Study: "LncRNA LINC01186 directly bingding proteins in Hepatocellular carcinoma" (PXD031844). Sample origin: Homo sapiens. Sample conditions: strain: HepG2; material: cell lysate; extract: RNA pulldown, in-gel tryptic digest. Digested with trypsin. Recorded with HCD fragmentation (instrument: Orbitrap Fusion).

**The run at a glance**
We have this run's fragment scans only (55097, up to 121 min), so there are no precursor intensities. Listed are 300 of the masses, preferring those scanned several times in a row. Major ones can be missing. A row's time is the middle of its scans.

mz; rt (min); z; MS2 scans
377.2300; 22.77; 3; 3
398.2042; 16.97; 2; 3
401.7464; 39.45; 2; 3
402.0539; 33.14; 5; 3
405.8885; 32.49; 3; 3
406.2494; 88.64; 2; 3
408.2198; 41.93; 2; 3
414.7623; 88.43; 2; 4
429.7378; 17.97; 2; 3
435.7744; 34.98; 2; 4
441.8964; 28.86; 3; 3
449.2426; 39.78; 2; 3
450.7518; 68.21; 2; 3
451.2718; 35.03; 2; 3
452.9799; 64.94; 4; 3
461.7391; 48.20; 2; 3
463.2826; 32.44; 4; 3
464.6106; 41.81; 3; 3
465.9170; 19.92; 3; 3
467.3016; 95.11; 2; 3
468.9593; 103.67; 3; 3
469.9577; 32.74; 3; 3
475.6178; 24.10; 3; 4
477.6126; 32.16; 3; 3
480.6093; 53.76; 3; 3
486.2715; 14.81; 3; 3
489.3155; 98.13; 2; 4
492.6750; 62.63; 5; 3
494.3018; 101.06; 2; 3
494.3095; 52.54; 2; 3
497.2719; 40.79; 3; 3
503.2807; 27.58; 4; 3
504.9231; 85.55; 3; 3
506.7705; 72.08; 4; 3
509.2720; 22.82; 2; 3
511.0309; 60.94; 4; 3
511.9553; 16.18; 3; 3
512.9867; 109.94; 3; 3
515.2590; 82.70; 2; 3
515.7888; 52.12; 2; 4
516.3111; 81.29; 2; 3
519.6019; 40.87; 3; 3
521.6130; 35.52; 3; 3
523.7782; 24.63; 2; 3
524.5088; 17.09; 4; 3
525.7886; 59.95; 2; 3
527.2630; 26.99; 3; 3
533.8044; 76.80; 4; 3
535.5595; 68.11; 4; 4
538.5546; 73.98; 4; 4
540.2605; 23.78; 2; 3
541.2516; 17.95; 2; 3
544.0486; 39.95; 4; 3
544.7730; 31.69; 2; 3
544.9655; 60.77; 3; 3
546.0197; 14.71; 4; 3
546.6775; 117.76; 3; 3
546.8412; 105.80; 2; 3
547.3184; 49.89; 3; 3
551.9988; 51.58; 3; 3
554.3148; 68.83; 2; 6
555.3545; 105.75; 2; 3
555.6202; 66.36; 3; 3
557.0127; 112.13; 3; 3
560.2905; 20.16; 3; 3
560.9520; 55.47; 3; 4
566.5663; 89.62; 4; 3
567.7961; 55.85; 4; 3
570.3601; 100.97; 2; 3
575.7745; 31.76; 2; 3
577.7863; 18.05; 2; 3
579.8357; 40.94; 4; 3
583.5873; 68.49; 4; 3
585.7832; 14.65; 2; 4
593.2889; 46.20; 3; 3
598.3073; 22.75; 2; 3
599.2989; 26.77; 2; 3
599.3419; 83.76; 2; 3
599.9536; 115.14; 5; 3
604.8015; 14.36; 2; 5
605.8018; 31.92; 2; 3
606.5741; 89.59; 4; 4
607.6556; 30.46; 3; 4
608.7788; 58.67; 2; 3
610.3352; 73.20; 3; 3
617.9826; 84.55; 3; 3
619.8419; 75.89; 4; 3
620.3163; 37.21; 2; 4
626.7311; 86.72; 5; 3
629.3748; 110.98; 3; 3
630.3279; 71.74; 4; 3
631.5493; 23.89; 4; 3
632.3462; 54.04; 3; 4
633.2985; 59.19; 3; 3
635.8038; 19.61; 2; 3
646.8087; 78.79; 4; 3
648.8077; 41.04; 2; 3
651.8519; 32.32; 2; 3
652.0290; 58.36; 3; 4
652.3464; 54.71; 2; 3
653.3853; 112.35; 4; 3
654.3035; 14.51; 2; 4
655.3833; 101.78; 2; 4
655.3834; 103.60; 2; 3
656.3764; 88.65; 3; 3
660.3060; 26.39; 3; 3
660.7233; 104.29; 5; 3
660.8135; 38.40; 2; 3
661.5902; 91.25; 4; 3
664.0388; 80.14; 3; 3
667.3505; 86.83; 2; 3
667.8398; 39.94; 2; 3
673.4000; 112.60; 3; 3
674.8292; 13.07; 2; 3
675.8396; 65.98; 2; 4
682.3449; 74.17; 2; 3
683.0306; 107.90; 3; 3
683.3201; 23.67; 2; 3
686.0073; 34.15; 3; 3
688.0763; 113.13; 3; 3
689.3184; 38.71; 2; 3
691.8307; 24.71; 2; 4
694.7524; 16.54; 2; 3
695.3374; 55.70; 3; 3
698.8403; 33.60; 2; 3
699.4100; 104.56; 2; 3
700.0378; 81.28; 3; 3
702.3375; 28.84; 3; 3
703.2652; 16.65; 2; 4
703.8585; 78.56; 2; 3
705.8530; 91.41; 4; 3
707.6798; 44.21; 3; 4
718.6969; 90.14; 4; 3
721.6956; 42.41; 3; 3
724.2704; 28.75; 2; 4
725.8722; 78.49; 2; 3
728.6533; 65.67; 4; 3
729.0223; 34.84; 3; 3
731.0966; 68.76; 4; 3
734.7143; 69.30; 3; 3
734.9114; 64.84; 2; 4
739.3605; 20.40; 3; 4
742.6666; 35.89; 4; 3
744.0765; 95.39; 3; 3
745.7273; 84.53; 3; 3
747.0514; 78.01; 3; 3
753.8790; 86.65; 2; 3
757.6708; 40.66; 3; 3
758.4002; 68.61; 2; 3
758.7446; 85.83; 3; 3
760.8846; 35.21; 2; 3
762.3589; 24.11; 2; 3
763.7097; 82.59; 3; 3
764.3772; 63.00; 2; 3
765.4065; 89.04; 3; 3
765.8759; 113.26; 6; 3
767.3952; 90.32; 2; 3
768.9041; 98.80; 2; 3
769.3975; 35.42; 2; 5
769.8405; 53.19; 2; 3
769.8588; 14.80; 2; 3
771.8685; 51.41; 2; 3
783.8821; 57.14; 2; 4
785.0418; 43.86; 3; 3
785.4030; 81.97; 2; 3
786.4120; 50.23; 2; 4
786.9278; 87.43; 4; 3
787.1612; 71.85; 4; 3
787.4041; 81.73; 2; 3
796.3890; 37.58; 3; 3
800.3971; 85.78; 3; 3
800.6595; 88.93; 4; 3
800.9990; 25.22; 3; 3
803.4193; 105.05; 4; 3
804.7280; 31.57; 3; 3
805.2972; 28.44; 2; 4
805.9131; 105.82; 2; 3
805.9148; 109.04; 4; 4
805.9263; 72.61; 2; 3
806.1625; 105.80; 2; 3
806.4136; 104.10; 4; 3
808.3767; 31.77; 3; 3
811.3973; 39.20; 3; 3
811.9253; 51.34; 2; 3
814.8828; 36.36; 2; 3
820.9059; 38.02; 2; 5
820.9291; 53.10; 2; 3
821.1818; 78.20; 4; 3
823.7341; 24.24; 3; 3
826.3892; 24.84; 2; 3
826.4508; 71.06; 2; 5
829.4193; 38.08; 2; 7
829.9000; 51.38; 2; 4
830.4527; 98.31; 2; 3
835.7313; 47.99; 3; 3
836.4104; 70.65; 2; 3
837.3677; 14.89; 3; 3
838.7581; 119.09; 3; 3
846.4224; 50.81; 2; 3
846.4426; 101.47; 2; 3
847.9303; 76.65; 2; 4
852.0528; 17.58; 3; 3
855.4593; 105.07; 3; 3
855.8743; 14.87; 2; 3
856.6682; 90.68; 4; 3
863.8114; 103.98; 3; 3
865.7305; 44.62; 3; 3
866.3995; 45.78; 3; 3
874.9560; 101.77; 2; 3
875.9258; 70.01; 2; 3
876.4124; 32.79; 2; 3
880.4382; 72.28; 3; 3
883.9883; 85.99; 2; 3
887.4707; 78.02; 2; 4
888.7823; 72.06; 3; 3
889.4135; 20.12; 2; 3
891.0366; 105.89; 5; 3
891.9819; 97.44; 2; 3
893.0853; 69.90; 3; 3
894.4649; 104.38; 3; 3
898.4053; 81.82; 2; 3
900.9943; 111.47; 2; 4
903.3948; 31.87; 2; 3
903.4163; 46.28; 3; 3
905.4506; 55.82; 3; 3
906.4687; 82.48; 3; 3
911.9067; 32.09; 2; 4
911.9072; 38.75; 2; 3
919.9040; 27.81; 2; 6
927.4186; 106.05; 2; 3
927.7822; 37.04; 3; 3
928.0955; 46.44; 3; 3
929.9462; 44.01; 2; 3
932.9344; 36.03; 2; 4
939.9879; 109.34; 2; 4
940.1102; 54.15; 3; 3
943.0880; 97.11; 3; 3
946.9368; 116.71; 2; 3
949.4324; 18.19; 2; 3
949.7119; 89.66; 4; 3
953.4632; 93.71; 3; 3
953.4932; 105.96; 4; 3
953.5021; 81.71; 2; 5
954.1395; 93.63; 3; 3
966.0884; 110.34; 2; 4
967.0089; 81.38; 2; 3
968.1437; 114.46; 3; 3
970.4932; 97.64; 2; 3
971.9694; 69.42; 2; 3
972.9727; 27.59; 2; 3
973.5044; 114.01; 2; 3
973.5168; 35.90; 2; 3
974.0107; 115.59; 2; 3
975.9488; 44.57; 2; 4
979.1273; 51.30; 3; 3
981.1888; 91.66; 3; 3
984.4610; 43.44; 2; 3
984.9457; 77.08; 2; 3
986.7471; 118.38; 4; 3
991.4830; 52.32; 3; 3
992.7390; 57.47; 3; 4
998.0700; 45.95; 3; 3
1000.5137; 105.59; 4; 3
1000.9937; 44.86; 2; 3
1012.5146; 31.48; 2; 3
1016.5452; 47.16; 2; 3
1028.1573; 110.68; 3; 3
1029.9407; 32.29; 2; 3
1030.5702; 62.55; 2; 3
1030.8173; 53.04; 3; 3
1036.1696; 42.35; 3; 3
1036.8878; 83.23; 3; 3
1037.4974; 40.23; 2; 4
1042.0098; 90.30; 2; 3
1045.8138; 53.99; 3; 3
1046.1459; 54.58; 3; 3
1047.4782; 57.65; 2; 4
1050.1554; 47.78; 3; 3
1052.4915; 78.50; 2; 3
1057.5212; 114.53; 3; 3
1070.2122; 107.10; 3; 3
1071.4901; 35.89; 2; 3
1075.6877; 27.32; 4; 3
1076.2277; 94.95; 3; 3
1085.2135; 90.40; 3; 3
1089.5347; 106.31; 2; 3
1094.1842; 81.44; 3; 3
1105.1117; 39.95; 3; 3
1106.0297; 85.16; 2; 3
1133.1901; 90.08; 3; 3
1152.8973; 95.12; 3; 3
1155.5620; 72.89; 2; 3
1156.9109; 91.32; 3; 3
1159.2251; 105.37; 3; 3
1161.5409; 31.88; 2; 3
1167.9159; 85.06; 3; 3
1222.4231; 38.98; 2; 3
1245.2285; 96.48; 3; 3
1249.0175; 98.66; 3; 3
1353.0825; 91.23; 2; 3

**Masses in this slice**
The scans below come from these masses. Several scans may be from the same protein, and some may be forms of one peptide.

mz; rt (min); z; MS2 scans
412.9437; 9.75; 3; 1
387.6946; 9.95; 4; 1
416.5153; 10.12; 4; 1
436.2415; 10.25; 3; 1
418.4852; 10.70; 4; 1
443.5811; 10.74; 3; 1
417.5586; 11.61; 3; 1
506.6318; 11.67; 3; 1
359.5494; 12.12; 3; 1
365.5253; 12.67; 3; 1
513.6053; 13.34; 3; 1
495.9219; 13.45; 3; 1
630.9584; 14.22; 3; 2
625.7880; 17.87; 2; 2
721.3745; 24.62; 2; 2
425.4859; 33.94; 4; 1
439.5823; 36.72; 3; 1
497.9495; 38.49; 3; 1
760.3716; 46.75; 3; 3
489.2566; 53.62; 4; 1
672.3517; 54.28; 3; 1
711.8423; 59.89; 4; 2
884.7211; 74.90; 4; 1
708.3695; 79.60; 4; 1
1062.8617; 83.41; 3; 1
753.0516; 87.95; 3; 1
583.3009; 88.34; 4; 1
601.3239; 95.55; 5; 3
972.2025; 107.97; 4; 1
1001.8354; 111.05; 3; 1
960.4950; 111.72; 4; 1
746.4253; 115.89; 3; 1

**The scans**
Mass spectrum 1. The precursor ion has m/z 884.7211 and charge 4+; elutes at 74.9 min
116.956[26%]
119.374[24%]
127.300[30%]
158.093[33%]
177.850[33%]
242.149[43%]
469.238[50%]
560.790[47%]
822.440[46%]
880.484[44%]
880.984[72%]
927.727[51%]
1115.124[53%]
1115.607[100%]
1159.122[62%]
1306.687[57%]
Assignment: AHSSPASLQLGAVSPGTLTPTGVVSGPAATPTAQ[Deamidated]HLR - very low; alternatively AHSSPASLQLGAVSPGTLTPTGVVSGPAATPTAQHLR as its M+1 isotope - very low
The extra dalton could be deamidation or an isotope peak.
Protein: Transcriptional coactivator YAP1 (YAP1, P46937), if the peptide is right
Explained peaks (top candidate):
  158.093 y1-NH3
  560.790 b12(2+)
  880.984 y18(2+)
  1115.607 y23(2+)
  1159.122 y24(2+)
  1306.687 b14

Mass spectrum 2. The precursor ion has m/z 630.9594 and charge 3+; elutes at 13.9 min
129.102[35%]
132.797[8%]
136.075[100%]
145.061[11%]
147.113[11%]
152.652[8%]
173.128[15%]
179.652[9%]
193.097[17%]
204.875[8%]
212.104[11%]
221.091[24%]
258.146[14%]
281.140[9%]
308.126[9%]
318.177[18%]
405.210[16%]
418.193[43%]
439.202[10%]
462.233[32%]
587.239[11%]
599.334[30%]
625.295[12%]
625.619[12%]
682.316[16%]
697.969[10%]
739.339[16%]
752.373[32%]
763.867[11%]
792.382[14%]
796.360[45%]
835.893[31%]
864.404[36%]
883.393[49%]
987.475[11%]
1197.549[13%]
Assignment: YGSGGGSKGGSISGGGYGSGGGK - very high
Protein: Keratin, type II cytoskeletal 2 epidermal (KRT2, P35908) (or a close relative), a common contaminant
Explained peaks:
  129.102 y1-H2O
  136.075 Y immonium
  145.061 internal-GS
  147.113 y1
  193.097 a2
  221.091 b2
  258.146 internal-GSI
  308.126 b3
  318.177 y4
  405.210 y5
  462.233 y6
  625.295 y7
  682.316 y8
  739.339 y9
  763.867 y19(2+)
  792.382 y20(2+)
  796.360 y10
  835.893 y21(2+)
  864.404 y22(2+)
  883.393 y11
  1197.549 y15

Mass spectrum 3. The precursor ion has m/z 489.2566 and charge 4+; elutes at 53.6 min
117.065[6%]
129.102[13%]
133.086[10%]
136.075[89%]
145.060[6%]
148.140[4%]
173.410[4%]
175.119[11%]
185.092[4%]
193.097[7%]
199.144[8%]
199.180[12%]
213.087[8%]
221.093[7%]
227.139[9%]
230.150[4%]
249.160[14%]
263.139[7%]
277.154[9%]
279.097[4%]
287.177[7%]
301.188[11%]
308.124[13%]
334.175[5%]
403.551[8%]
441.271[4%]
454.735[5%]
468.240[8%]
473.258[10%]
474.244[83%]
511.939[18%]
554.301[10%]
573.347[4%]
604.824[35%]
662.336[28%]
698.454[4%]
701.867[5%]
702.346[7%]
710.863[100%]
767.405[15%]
Assignment: SGYLLPDTKAYGDRIER - very high
Protein: Endoplasmin (HSP90B1, P14625)
Explained peaks:
  117.065 a2
  136.075 Y immonium
  145.060 b2
  175.119 y1
  185.092 internal-PD-CO
  193.097 internal-GY-CO
  213.087 internal-PD
  221.093 internal-GY
  230.150 internal-TK
  249.160 internal-YL-CO
  277.154 internal-YL
  287.177 y4(2+)
  301.188 internal-TKA
  308.124 b3
  334.175 internal-GYL
  403.551 y10(3+)
  454.735 y7(2+)
  474.244 y12(3+)
  511.939 y13(3+)
  554.301 y9(2+)
  573.347 y4
  604.824 y10(2+)
  662.336 y11(2+)
  702.346 y12-NH3(2+)
  710.863 y12(2+)
  767.405 y13(2+)

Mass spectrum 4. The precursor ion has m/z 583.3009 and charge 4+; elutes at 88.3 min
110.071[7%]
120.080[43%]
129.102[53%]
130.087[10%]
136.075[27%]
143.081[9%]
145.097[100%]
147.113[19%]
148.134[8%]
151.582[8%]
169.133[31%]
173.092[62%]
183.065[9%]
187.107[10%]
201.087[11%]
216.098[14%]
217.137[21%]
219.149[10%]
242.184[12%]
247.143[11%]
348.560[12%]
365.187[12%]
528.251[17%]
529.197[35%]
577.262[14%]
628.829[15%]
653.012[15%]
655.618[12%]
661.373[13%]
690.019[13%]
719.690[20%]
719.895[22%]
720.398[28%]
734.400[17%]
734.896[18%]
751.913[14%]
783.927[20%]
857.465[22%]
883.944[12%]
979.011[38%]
Assignment: TAAENEFVVLKKDVDAAYMSK as its M+1 isotope - high
Protein: Keratin, type II cytoskeletal 7 (KRT7, P08729) (or a close relative)
Explained peaks:
  120.080 F immonium
  129.102 y1-H2O
  130.087 y1-NH3
  136.075 Y immonium
  143.081 internal-AA
  145.097 a2
  147.113 y1
  173.092 b2
  201.087 internal-AE
  219.149 internal-FV-CO
  247.143 internal-FV
  365.187 y3
  528.251 y4
  653.012 y17(3+)
  719.690 y19(3+)
  734.400 y13(2+)
  734.896 y13(2+) 13C
  783.927 y14(2+)
  857.465 y15(2+)
  979.011 y17(2+)

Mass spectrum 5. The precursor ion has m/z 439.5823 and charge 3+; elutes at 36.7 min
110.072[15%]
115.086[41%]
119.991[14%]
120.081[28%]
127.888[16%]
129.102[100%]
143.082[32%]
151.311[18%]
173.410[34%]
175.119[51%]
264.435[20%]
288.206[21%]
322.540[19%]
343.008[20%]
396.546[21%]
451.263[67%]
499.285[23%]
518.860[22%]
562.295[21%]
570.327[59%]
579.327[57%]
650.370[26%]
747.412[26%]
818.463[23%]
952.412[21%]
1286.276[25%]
Assignment: AADKLAPAQYIR - very high
Protein: SNW domain-containing protein 1 (SNW1, Q13573)
Explained peaks:
  115.086 a2
  143.082 b2
  175.119 y1
  288.206 y2
  451.263 y3
  499.285 b5
  562.295 y4-NH3
  570.327 b6
  579.327 y4
  650.370 y5
  747.412 y6
  818.463 y7

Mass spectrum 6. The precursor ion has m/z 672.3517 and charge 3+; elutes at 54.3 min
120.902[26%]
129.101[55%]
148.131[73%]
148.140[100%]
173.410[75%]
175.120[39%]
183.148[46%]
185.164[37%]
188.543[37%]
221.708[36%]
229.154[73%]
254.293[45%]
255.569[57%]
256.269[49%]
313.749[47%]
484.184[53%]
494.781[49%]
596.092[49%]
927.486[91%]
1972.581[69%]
Assignment: unidentified

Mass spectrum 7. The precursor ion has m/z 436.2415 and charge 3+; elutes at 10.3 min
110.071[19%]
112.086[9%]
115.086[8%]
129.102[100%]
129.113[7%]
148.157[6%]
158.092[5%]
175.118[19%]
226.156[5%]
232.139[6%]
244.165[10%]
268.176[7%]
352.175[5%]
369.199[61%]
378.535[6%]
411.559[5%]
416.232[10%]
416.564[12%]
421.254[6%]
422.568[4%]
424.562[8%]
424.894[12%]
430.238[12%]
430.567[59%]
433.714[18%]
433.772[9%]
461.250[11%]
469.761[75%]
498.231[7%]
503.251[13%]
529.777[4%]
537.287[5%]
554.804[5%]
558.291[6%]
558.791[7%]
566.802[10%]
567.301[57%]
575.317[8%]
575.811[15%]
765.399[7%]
Assignment: GVKRPREDHGR - very high
Protein: Heterogeneous nuclear ribonucleoprotein U (HNRNPU, Q00839)
Explained peaks:
  110.071 H immonium
  112.086 R-NH3 immonium
  129.102 a2
  129.113 R immonium
  158.092 y1-NH3
  175.118 y1
  232.139 y2
  352.175 y3-NH3
  369.199 y3
  430.238 p-H2O(3+)
  430.567 p-NH3(3+)
  433.714 y7(2+)
  461.250 b8-NH3(2+)
  469.761 b8(2+)
  498.231 internal-PRED
  503.251 y8-NH3(2+)
  529.777 b9-NH3(2+)
  558.291 b10-NH3(2+)
  558.791 b10-NH3(2+) 13C
  566.802 b10(2+)
  567.301 y9-NH3(2+)
  575.811 y9(2+)

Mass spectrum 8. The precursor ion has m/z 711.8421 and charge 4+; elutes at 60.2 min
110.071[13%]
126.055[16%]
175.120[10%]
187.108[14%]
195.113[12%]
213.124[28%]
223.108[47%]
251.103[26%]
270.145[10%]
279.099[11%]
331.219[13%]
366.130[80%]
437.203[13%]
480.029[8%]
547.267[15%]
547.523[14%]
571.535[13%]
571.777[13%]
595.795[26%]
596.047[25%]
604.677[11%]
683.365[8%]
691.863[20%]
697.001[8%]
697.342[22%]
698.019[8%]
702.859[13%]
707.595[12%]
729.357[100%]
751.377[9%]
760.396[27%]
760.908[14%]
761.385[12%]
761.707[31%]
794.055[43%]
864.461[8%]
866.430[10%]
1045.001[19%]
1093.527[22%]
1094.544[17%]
Assignment: SYDVPPPPMEPDHPFYSNISKDRR - high
Protein: Phosphoglycerate mutase 1 (PGAM1, P18669) (or a close relative)
Explained peaks:
  110.071 H immonium
  175.120 y1
  195.113 internal-PP
  223.108 a2
  251.103 b2
  279.099 internal-YD
  331.219 y2
  366.130 b3
  691.863 y11(2+)
  697.001 y17(3+)
  707.595 p-NH3(4+)
  729.357 y18(3+)
  751.377 y12-H2O(2+)
  760.396 y12(2+)
  761.707 y19(3+)
  794.055 y20(3+)
  866.430 y14(2+)
  1045.001 y17(2+)
  1093.527 y18(2+)

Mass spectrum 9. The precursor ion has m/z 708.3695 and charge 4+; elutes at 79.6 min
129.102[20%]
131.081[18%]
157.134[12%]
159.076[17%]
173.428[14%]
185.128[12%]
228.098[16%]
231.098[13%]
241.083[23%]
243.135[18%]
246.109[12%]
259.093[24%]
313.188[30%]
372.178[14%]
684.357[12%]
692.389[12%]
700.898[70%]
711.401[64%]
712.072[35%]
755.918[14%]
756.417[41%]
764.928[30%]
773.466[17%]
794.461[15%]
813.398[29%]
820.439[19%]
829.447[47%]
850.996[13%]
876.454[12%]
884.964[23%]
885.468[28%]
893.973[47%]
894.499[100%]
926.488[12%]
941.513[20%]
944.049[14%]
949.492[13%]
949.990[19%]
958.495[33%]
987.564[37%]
Assignment: no reliable match

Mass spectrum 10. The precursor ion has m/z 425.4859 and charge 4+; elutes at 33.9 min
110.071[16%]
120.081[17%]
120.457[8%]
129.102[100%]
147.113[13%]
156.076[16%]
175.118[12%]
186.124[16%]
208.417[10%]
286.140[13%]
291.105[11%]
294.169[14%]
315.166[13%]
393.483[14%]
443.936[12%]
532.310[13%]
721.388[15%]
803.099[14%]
Assignment: KKILYEGTHLDPER - low
Protein: Cytochrome c oxidase assembly protein COX20, mitochondrial (COX20, Q5RI15), if the peptide is right
Explained peaks:
  110.071 H immonium
  129.102 b2(2+)
  175.118 y1
  315.166 y5(2+)

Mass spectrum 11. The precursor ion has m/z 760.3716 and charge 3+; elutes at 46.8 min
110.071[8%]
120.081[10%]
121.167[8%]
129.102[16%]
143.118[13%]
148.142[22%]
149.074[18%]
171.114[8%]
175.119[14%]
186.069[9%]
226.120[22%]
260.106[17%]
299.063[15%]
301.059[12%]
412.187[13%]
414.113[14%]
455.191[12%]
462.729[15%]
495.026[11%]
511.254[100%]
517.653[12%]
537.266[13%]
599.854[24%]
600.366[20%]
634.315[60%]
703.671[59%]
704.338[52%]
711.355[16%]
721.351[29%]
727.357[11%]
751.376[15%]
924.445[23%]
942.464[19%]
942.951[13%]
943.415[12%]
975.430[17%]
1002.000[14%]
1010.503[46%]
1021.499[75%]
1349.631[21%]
Assignment: VAPQNDSFGTQLPPMHQQQR - very low; alternatively MQNDSILKSELGNQSPSTSSR - very low
The fragments do not clearly separate these candidates.
Protein: a variant or close relative of Far upstream element-binding protein 1 (FUBP1, Q96AE4), if the peptide is right
Explained peaks (top candidate):
  110.071 H immonium
  120.081 F immonium
  143.118 a2
  171.114 b2
  175.119 y1
  455.191 internal-PQND
  462.729 y7(2+)
  511.254 y8(2+)
  703.671 y18(3+)
  924.445 y7
  1021.499 y8

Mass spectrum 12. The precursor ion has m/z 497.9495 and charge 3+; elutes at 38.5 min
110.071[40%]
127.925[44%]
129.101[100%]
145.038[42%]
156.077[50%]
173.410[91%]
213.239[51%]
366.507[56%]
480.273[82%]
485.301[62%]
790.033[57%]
Assignment: KKIHSDHLVASEK - low
Protein: Biogenesis of lysosome-related organelles complex 1 subunit 5 (BLOC1S5, Q8TDH9), if the peptide is right
Explained peaks:
  110.071 H immonium
  129.101 b2(2+)
  480.273 b8(2+)

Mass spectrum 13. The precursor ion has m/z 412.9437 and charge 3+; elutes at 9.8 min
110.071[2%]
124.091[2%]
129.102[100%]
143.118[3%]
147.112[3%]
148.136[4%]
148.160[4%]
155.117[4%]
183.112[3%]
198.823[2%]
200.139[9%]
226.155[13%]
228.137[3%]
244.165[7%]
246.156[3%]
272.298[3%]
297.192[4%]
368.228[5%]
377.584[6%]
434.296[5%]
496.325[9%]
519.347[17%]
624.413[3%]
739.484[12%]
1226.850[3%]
Assignment: AKAVKPKAAKPK - high
Protein: Histone H1.2 (H1-2, P16403) (or a close relative)
Explained peaks:
  129.102 y1-H2O
  147.112 y1
  183.112 b2-NH3
  200.139 b2
  226.155 y2-H2O
  244.165 y2
  297.192 internal-PKA
  368.228 internal-PKAA
  434.296 y8(2+)
  496.325 internal-PKAAK
  519.347 y10(2+)
  739.484 y7

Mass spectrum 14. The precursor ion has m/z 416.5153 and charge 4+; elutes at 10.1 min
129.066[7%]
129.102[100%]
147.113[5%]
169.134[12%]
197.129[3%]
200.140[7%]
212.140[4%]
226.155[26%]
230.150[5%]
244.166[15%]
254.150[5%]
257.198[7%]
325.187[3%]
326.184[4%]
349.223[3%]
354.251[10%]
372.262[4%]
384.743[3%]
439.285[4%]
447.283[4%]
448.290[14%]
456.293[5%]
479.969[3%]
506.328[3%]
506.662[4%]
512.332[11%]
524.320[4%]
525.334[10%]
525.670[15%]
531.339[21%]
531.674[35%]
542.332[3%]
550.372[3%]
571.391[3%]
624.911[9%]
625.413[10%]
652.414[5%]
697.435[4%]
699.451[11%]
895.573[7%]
Assignment: AGGTKPKKPVGAAKKPK - very high
Protein: Histone H1.2 (H1-2, P16403)
Explained peaks:
  129.066 b2
  129.102 y1-H2O
  147.113 y1
  226.155 y2-H2O
  244.166 y2
  254.150 internal-PVG
  325.187 internal-PVGA
  354.251 y3-H2O
  372.262 y3
  384.743 b8(2+)
  448.290 y9(2+)
  524.320 internal-PVGAAK
  531.339 y16(3+)
  531.674 y16(3+) 13C
  550.372 internal-PKKPV
  571.391 y5
  624.911 y12(2+)
  625.413 y12(2+) 13C
  699.451 y7
  895.573 y9

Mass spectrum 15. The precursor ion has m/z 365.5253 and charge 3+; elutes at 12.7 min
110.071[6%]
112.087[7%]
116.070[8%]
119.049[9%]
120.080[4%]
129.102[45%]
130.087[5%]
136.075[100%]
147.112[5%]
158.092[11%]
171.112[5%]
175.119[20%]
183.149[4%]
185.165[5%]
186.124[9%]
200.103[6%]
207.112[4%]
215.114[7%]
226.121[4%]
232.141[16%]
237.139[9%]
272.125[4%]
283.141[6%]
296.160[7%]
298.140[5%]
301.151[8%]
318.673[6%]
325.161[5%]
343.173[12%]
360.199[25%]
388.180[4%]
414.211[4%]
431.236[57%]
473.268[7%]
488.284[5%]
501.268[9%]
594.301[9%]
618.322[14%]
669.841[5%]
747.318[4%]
Assignment: GKDSLYAQGR - very high
Protein: Ribosomal protein eL42-like (RPL36AL, Q969Q0)
Explained peaks:
  112.087 R-NH3 immonium
  136.075 Y immonium
  158.092 y1-NH3
  175.119 y1
  186.124 b2
  200.103 internal-AQ
  215.114 y2-NH3
  232.141 y2
  283.141 b3-H2O
  301.151 b3
  343.173 y3-NH3
  360.199 y3
  388.180 b4
  414.211 y4-NH3
  431.236 y4
  473.268 a5
  501.268 b5
  594.301 y5

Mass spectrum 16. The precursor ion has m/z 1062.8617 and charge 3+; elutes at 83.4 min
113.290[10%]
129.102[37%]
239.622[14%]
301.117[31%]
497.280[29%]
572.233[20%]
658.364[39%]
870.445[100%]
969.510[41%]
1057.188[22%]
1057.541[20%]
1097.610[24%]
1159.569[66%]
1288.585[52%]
Assignment: [Gln->pyro-Glu]-QQSTSSDRVSQTPESLDFLKVPDQGAAGVR - low
Protein: Unconventional myosin-Ie (MYO1E, Q12965), if the peptide is right
Explained peaks:
  301.117 internal-DQG
  658.364 y7
  870.445 y9
  969.510 y10
  1057.188 p-NH3(3+)
  1097.610 y11
  1288.585 b12

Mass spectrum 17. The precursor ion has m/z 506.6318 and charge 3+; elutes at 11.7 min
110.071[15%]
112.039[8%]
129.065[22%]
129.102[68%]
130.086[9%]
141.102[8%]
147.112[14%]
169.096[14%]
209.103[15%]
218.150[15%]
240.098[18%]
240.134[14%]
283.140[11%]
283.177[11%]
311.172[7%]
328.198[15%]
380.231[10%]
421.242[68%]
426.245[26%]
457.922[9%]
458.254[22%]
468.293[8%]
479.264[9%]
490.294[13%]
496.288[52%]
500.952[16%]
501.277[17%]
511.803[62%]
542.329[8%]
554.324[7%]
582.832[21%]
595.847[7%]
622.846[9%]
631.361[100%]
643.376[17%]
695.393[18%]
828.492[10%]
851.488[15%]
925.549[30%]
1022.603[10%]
Assignment: KGAAPAPPGKTGPAVAK - very high
Protein: Treacle protein (TCOF1, Q13428)
Explained peaks:
  129.065 internal-GA
  129.102 y1-H2O
  130.086 y1-NH3
  147.112 y1
  169.096 b2-NH3
  218.150 y2
  240.134 b3-NH3
  283.177 internal-PGK
  311.172 b4-NH3
  328.198 b4
  380.231 internal-PPGK
  468.293 a6
  479.264 b6-NH3
  496.288 b6
  500.952 p-NH3(3+)
  511.803 y11(2+)
  542.329 y6
  595.847 y13(2+)
  622.846 y14-NH3(2+)
  631.361 y14(2+)
  643.376 y7
  695.393 y16(2+)
  828.492 y9
  925.549 y10
  1022.603 y11

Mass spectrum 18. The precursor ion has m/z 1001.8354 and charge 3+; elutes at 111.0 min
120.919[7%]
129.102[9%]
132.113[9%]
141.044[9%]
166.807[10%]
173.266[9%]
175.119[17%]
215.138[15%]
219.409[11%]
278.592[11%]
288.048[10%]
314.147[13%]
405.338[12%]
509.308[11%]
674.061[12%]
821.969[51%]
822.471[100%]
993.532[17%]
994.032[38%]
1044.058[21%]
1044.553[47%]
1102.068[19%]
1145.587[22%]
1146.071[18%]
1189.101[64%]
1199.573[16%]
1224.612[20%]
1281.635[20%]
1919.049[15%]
Assignment: ELAQNASSDTPMDPVTFIQ[Deamidated]TLPSDLRR - moderate
Protein: E3 ubiquitin-protein ligase HUWE1 (HUWE1, Q7Z6Z7), if the peptide is right
Explained peaks:
  175.119 y1
  215.138 a2
  314.147 internal-AQN
  822.471 y14(2+)
  994.032 y17(2+)
  1044.553 y18(2+)
  1102.068 y19(2+)
  1145.587 y20(2+)
  1189.101 y21(2+)
  1224.612 y22(2+)
  1281.635 y23(2+)

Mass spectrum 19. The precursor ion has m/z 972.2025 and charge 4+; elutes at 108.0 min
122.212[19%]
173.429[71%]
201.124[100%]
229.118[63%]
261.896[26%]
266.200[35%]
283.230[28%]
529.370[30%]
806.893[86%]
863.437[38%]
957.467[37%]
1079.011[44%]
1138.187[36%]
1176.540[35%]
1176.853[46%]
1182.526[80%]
Assignment: DLIDNSFNRYTFNEDEGELPEWFVQEEKQHR as its M+1 isotope - low
Protein: pre-rRNA 2'-O-ribose RNA methyltransferase FTSJ3 (FTSJ3, Q8IY81), if the peptide is right
Explained peaks:
  201.124 a2
  229.118 b2
  806.893 y12(2+)
  863.437 y13(2+)
  1176.540 b20-H2O(2+)

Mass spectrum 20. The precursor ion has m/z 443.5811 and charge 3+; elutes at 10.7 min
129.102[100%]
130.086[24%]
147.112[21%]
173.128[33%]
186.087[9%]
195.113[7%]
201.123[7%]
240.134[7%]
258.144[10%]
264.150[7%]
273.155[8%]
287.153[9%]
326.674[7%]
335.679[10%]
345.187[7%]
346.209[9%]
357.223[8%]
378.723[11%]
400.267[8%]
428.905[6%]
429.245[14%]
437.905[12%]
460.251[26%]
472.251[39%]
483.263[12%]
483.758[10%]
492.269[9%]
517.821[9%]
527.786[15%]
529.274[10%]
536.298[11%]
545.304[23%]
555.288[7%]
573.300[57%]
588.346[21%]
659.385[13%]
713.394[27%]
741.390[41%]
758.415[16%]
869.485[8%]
Assignment: SIRDTPAKNAQK - very high
Protein: Nucleophosmin (NPM1, P06748)
Explained peaks:
  129.102 y1-H2O
  130.086 y1-NH3
  147.112 y1
  173.128 a2
  186.087 internal-NA
  201.123 b2
  258.144 y2-NH3
  287.153 b5(2+)
  326.674 b6-H2O(2+)
  335.679 b6(2+)
  346.209 y3
  357.223 b3
  378.723 y7(2+)
  429.245 y8(2+)
  437.905 p-NH3(3+)
  460.251 y4
  472.251 b4
  483.263 b9-H2O(2+)
  483.758 b9-NH3(2+)
  492.269 b9(2+)
  527.786 b10(2+)
  545.304 a5
  555.288 b5-H2O
  573.300 b5
  588.346 y5
  659.385 y6
  713.394 a7
  741.390 b7
  869.485 b8

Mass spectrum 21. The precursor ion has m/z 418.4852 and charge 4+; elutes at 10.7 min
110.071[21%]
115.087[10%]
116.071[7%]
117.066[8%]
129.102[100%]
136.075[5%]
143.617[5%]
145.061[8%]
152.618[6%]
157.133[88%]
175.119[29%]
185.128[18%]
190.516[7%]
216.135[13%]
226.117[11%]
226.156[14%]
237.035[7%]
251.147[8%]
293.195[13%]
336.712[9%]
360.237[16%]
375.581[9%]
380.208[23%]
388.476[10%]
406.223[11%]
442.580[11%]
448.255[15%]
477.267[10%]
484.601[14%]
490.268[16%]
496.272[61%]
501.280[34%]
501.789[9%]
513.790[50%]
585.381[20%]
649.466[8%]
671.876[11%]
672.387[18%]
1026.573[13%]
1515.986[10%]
Assignment: AIGSTSKPQESPKGKR - very high
Protein: DNA repair protein XRCC1 (XRCC1, P18887)
Explained peaks:
  117.066 internal-GS-CO
  145.061 internal-GS
  157.133 a2
  175.119 y1
  185.128 b2
  216.135 internal-SK
  226.117 internal-PQ
  226.156 internal-KP
  293.195 y5(2+)
  336.712 y6(2+)
  360.237 y3
  448.255 y12(3+)
  477.267 y13(3+)
  496.272 y14(3+)
  513.790 y9(2+)
  585.381 y5
  671.876 y12(2+)
  1026.573 y9

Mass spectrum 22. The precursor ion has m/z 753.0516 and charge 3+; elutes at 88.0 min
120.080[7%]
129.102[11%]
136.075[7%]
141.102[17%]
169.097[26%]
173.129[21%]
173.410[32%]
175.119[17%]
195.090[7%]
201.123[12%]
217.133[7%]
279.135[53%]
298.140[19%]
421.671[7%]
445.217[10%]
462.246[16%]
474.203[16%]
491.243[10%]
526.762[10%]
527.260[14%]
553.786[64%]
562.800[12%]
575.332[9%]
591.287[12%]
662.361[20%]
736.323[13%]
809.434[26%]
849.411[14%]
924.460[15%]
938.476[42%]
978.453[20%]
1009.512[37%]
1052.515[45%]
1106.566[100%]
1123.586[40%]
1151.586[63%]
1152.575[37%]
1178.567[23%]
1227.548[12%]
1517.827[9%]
Assignment: AGGPGLERGEAGVPAEFSIWTR - high
Protein: Filamin-B (FLNB, O75369)
Explained peaks:
  120.080 F immonium
  141.102 internal-PA-CO
  169.097 internal-PA
  173.129 internal-SI-CO
  175.119 y1
  201.123 internal-SI
  298.140 internal-PAE
  445.217 y3-NH3
  462.246 y3
  526.762 b12(2+)
  553.786 y9(2+)
  575.332 y4
  662.361 y5
  809.434 y6
  924.460 b10
  938.476 y7
  1009.512 y8
  1052.515 b12
  1106.566 y9
  1123.586 a13
  1151.586 b13

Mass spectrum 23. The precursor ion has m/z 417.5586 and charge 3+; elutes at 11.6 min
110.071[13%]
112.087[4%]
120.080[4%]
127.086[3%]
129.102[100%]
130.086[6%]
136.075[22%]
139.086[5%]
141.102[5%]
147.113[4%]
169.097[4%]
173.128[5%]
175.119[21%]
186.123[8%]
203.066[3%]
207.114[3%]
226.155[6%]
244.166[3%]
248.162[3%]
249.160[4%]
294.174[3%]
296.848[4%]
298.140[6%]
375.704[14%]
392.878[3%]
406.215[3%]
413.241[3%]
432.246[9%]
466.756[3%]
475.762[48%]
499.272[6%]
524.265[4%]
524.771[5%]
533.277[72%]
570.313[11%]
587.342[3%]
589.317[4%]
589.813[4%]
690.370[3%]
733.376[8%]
Relative to scan 15, the neutral mass is about 156.10 Da heavier. Recurring here: that scan's b2 and y1. Shifted by that mass: scan 15's y4 to 587.342 (y5 here).
Assignment: GKDSLYAQGRR - very high
Protein: Ribosomal protein eL42-like (RPL36AL, Q969Q0)
Explained peaks:
  112.087 R-NH3 immonium
  136.075 Y immonium
  169.097 b2-NH3
  175.119 y1
  186.123 b2
  203.066 internal-DS
  294.174 y5(2+)
  375.704 y6(2+)
  432.246 y7(2+)
  466.756 y8-H2O(2+)
  475.762 y8(2+)
  499.272 y4-NH3
  524.265 y9-H2O(2+)
  533.277 y9(2+)
  570.313 y5-NH3
  587.342 y5
  733.376 y6-NH3

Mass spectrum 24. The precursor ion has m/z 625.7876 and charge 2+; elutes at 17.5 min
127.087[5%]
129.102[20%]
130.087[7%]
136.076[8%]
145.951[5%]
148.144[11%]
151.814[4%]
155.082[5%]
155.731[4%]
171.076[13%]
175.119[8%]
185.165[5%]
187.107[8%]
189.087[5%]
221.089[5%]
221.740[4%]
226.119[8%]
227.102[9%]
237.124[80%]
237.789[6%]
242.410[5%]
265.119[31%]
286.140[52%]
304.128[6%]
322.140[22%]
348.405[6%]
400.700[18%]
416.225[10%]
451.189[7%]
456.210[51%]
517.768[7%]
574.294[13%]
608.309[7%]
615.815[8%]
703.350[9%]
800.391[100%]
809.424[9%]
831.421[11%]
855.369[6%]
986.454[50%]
Assignment: TYGEPESAGPSR - very high
Protein: Emerin (EMD, P50402)
Explained peaks:
  127.087 internal-GP-CO
  136.076 Y immonium
  155.082 internal-GP
  175.119 y1
  226.119 internal-AGP
  227.102 internal-EP
  237.124 a2
  265.119 b2
  304.128 b3-H2O
  322.140 b3
  400.700 y8(2+)
  416.225 y4
  456.210 y9-H2O(2+)
  574.294 y6
  800.391 y8
  986.454 y10

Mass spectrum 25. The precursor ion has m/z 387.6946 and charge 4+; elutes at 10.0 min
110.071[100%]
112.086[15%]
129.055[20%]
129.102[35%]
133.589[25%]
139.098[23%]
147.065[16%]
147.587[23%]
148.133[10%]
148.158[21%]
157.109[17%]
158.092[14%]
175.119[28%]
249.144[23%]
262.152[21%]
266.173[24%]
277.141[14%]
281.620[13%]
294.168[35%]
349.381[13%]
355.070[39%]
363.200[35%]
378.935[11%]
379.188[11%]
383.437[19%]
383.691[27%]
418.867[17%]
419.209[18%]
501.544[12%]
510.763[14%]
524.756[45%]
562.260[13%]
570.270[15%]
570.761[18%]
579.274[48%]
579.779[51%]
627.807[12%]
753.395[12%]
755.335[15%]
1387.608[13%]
Assignment: RHPGGDRTGNHTSR - high
Protein: La-related protein 1 (LARP1, Q6PKG0)
Explained peaks:
  110.071 H immonium
  112.086 R-NH3 immonium
  147.587 b2(2+)
  157.109 y1-H2O
  158.092 y1-NH3
  175.119 y1
  262.152 y2
  266.173 a2
  277.141 b2-NH3
  294.168 b2
  363.200 y3
  383.437 p-NH3(4+)
  383.691 p-NH3(4+) 13C
  418.867 y12(3+)
  524.756 b10(2+)
  570.270 y11-H2O(2+)
  570.761 y11-NH3(2+)
  579.274 y11(2+)
  579.779 y11(2+) 13C
  627.807 y12(2+)

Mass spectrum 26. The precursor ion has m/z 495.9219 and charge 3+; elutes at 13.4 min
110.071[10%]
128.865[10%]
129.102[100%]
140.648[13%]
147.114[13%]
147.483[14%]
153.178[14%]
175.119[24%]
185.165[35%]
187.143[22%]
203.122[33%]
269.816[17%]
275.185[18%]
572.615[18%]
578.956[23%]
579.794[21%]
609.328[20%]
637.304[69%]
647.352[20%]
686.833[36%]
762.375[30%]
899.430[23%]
Assignment: IVDKMHDSNTGIR - very high
Protein: Pleckstrin-2 (PLEK2, Q9NYT0)
Explained peaks:
  110.071 H immonium
  175.119 y1
  185.165 a2
  579.794 y10(2+)
  637.304 y11(2+)
  647.352 y6
  686.833 y12(2+)
  762.375 y7
  899.430 y8

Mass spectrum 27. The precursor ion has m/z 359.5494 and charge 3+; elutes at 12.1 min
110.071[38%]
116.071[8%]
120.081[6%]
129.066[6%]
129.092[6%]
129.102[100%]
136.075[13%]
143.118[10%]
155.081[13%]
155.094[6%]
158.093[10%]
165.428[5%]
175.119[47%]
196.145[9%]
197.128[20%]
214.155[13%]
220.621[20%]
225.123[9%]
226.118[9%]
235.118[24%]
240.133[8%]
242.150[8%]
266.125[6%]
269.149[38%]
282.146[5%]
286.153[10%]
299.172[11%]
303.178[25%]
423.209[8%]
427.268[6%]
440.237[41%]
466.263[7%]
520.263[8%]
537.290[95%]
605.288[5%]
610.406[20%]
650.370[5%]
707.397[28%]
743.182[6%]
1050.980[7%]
Assignment: KQLGLPHQR - very high
Protein: Probable ATP-dependent RNA helicase DDX27 (DDX27, Q96GQ7)
Explained peaks:
  110.071 H immonium
  120.081 b2-H2O(2+)
  158.093 y1-NH3
  175.119 y1
  214.155 internal-QL-CO
  220.621 y3(2+)
  235.118 internal-PH
  240.133 b2-NH3
  242.150 internal-QL
  266.125 internal-HQ
  269.149 y4(2+)
  286.153 y2-NH3
  299.172 internal-QLG
  303.178 y2
  423.209 y3-NH3
  427.268 b4
  440.237 y3
  466.263 y8-NH3(2+)
  520.263 y4-NH3
  537.290 y4
  650.370 y5
  707.397 y6

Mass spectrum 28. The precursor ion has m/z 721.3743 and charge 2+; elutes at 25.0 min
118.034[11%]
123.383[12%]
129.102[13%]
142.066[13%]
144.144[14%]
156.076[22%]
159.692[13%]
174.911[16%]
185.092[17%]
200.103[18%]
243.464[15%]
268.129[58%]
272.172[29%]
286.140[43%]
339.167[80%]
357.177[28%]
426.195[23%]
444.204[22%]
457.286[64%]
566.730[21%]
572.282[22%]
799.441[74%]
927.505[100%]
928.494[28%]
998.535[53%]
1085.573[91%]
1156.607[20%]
Assignment: [Acetyl]-AATASAGAGGIDGKPR - very high
Protein: Mitochondrial 2-oxoglutarate/malate carrier protein (SLC25A11, Q02978)
Explained peaks:
  185.092 b2
  200.103 internal-AGA
  268.129 b3-H2O
  272.172 y2
  286.140 b3
  339.167 b4-H2O
  357.177 b4
  426.195 b5-H2O
  444.204 b5
  457.286 y4
  799.441 y8
  927.505 y10
  998.535 y11
  1085.573 y12
  1156.607 y13

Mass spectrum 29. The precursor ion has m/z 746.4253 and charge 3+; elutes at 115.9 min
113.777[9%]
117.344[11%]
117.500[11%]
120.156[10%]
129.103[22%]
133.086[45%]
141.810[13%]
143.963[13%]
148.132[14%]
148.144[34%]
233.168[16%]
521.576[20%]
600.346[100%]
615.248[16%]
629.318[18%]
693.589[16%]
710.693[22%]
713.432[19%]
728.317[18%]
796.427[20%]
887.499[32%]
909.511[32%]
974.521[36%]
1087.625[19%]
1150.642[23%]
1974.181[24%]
Assignment: LLGPSAAADILQLSSSLPLQSR - high
Protein: E3 ubiquitin-protein ligase HUWE1 (HUWE1, Q7Z6Z7)
Explained peaks:
  600.346 y5
  713.432 y6
  796.427 b9
  887.499 y8
  909.511 b10
  974.521 y9
  1087.625 y10
  1150.642 b12

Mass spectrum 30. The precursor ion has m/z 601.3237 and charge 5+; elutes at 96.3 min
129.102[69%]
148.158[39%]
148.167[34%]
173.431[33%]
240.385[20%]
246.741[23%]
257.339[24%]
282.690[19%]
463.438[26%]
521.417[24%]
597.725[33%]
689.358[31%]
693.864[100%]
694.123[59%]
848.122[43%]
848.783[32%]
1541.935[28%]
Assignment: not identified

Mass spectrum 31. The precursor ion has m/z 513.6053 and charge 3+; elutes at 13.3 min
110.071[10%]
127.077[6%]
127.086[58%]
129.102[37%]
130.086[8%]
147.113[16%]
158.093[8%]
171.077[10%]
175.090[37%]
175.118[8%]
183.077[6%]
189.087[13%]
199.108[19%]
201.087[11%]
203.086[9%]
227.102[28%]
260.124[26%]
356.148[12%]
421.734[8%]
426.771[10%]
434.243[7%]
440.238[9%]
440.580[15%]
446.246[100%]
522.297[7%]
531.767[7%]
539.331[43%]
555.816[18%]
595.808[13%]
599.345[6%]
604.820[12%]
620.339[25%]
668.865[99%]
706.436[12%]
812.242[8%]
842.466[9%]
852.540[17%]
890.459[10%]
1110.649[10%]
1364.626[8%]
Assignment: AMPEEEPVRGPAKK - high
Protein: Probable ATP-dependent RNA helicase DDX27 (DDX27, Q96GQ7)
Explained peaks:
  129.102 y1-H2O
  130.086 y1-NH3
  147.113 y1
  175.090 a2
  203.086 b2
  356.148 internal-PEE
  426.771 y8(2+)
  446.246 y12(3+)
  555.816 y10(2+)
  620.339 y11(2+)
  668.865 y12(2+)
  852.540 y8

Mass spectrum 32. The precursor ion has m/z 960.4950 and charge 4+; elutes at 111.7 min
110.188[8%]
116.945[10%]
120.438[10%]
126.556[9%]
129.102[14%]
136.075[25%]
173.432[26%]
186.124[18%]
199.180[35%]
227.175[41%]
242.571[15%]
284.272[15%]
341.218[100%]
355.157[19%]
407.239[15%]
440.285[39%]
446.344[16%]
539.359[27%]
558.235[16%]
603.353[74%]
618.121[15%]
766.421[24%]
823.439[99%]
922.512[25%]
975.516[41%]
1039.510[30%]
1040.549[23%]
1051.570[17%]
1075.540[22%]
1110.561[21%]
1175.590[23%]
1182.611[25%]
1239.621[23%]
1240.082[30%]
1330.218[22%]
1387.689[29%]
Assignment: ILNVPQELYEKGYVKDVDDGLQAAEEVGYPVM[Oxidation]IK - low
Protein: Acetyl-CoA carboxylase 1 (ACACA, Q13085), if the peptide is right
Explained peaks:
  129.102 y1-H2O
  136.075 Y immonium
  186.124 internal-KG
  199.180 a2
  227.175 b2
  341.218 b3
  407.239 y3
  440.285 b4
  539.359 y5-CH4SO
  603.353 y5
  766.421 y6
  823.439 y7
  922.512 y8
  1182.611 b10-NH3

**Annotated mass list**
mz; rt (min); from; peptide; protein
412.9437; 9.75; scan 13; AKAVKPKAAKPK; H1-2 (or a close relative)
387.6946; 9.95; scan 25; RHPGGDRTGNHTSR; LARP1
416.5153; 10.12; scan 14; AGGTKPKKPVGAAKKPK; H1-2
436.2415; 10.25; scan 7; GVKRPREDHGR; HNRNPU
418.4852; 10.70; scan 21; AIGSTSKPQESPKGKR; XRCC1
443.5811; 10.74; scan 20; SIRDTPAKNAQK; NPM1
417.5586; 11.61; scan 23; GKDSLYAQGRR; RPL36AL
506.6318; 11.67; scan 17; KGAAPAPPGKTGPAVAK; TCOF1
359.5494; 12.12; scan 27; KQLGLPHQR; DDX27
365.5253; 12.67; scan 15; GKDSLYAQGR; RPL36AL
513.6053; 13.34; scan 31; AMPEEEPVRGPAKK; DDX27
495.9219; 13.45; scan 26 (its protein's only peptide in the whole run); IVDKMHDSNTGIR; PLEK2 (rests on one peptide)
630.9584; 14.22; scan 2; YGSGGGSKGGSISGGGYGSGGGK; KRT2 (or a close relative), a contaminant
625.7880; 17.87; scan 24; TYGEPESAGPSR; EMD
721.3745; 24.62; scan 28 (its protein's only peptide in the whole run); [Acetyl]-AATASAGAGGIDGKPR; SLC25A11 (rests on one peptide)
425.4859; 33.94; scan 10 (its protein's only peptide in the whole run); KKILYEGTHLDPER (uncertain); COX20, if the peptide is right (rests on one peptide)
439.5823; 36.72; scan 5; AADKLAPAQYIR; SNW1
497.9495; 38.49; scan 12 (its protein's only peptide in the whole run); KKIHSDHLVASEK (uncertain); BLOC1S5, if the peptide is right (rests on one peptide)
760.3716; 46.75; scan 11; VAPQNDSFGTQLPPMHQQQR (only a guess); a variant or close relative of FUBP1, if the peptide is right
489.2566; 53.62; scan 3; SGYLLPDTKAYGDRIER; HSP90B1
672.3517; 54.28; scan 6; unknown; -
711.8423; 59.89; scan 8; SYDVPPPPMEPDHPFYSNISKDRR; PGAM1 (or a close relative)
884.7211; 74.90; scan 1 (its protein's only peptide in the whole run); AHSSPASLQLGAVSPGTLTPTGVVSGPAATPTAQ[Deamidated]HLR (only a guess); YAP1, if the peptide is right (rests on one peptide)
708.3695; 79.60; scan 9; unknown; -
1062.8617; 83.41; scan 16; [Gln->pyro-Glu]-QQSTSSDRVSQTPESLDFLKVPDQGAAGVR (uncertain); MYO1E, if the peptide is right
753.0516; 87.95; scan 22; AGGPGLERGEAGVPAEFSIWTR; FLNB
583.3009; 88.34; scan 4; TAAENEFVVLKKDVDAAYMSK as its M+1 isotope; KRT7 (or a close relative)
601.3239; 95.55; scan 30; unknown; -
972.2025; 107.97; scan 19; DLIDNSFNRYTFNEDEGELPEWFVQEEKQHR as its M+1 isotope (uncertain); FTSJ3, if the peptide is right
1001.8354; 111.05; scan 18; ELAQNASSDTPMDPVTFIQ[Deamidated]TLPSDLRR (uncertain); HUWE1, if the peptide is right
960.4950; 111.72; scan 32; ILNVPQELYEKGYVKDVDDGLQAAEEVGYPVM[Oxidation]IK (uncertain); ACACA, if the peptide is right
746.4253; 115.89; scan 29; LLGPSAAADILQLSSSLPLQSR; HUWE1

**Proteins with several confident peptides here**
- Scans 13 and 14: 2 peptides of Histone H1.2 (H1-2, P16403). These scans cover residues 123-139 and 190-201 of its 213 residues. 1 of the peptides could also come from a close relative.
- Scans 15 and 23: 2 peptides of Ribosomal protein eL42-like (RPL36AL, Q969Q0). These scans cover residues 29-39 of its 106 residues.
- Scans 27 and 31: 2 peptides of Probable ATP-dependent RNA helicase DDX27 (DDX27, Q96GQ7). These scans cover residues 695-708 and 742-750 of its 765 residues.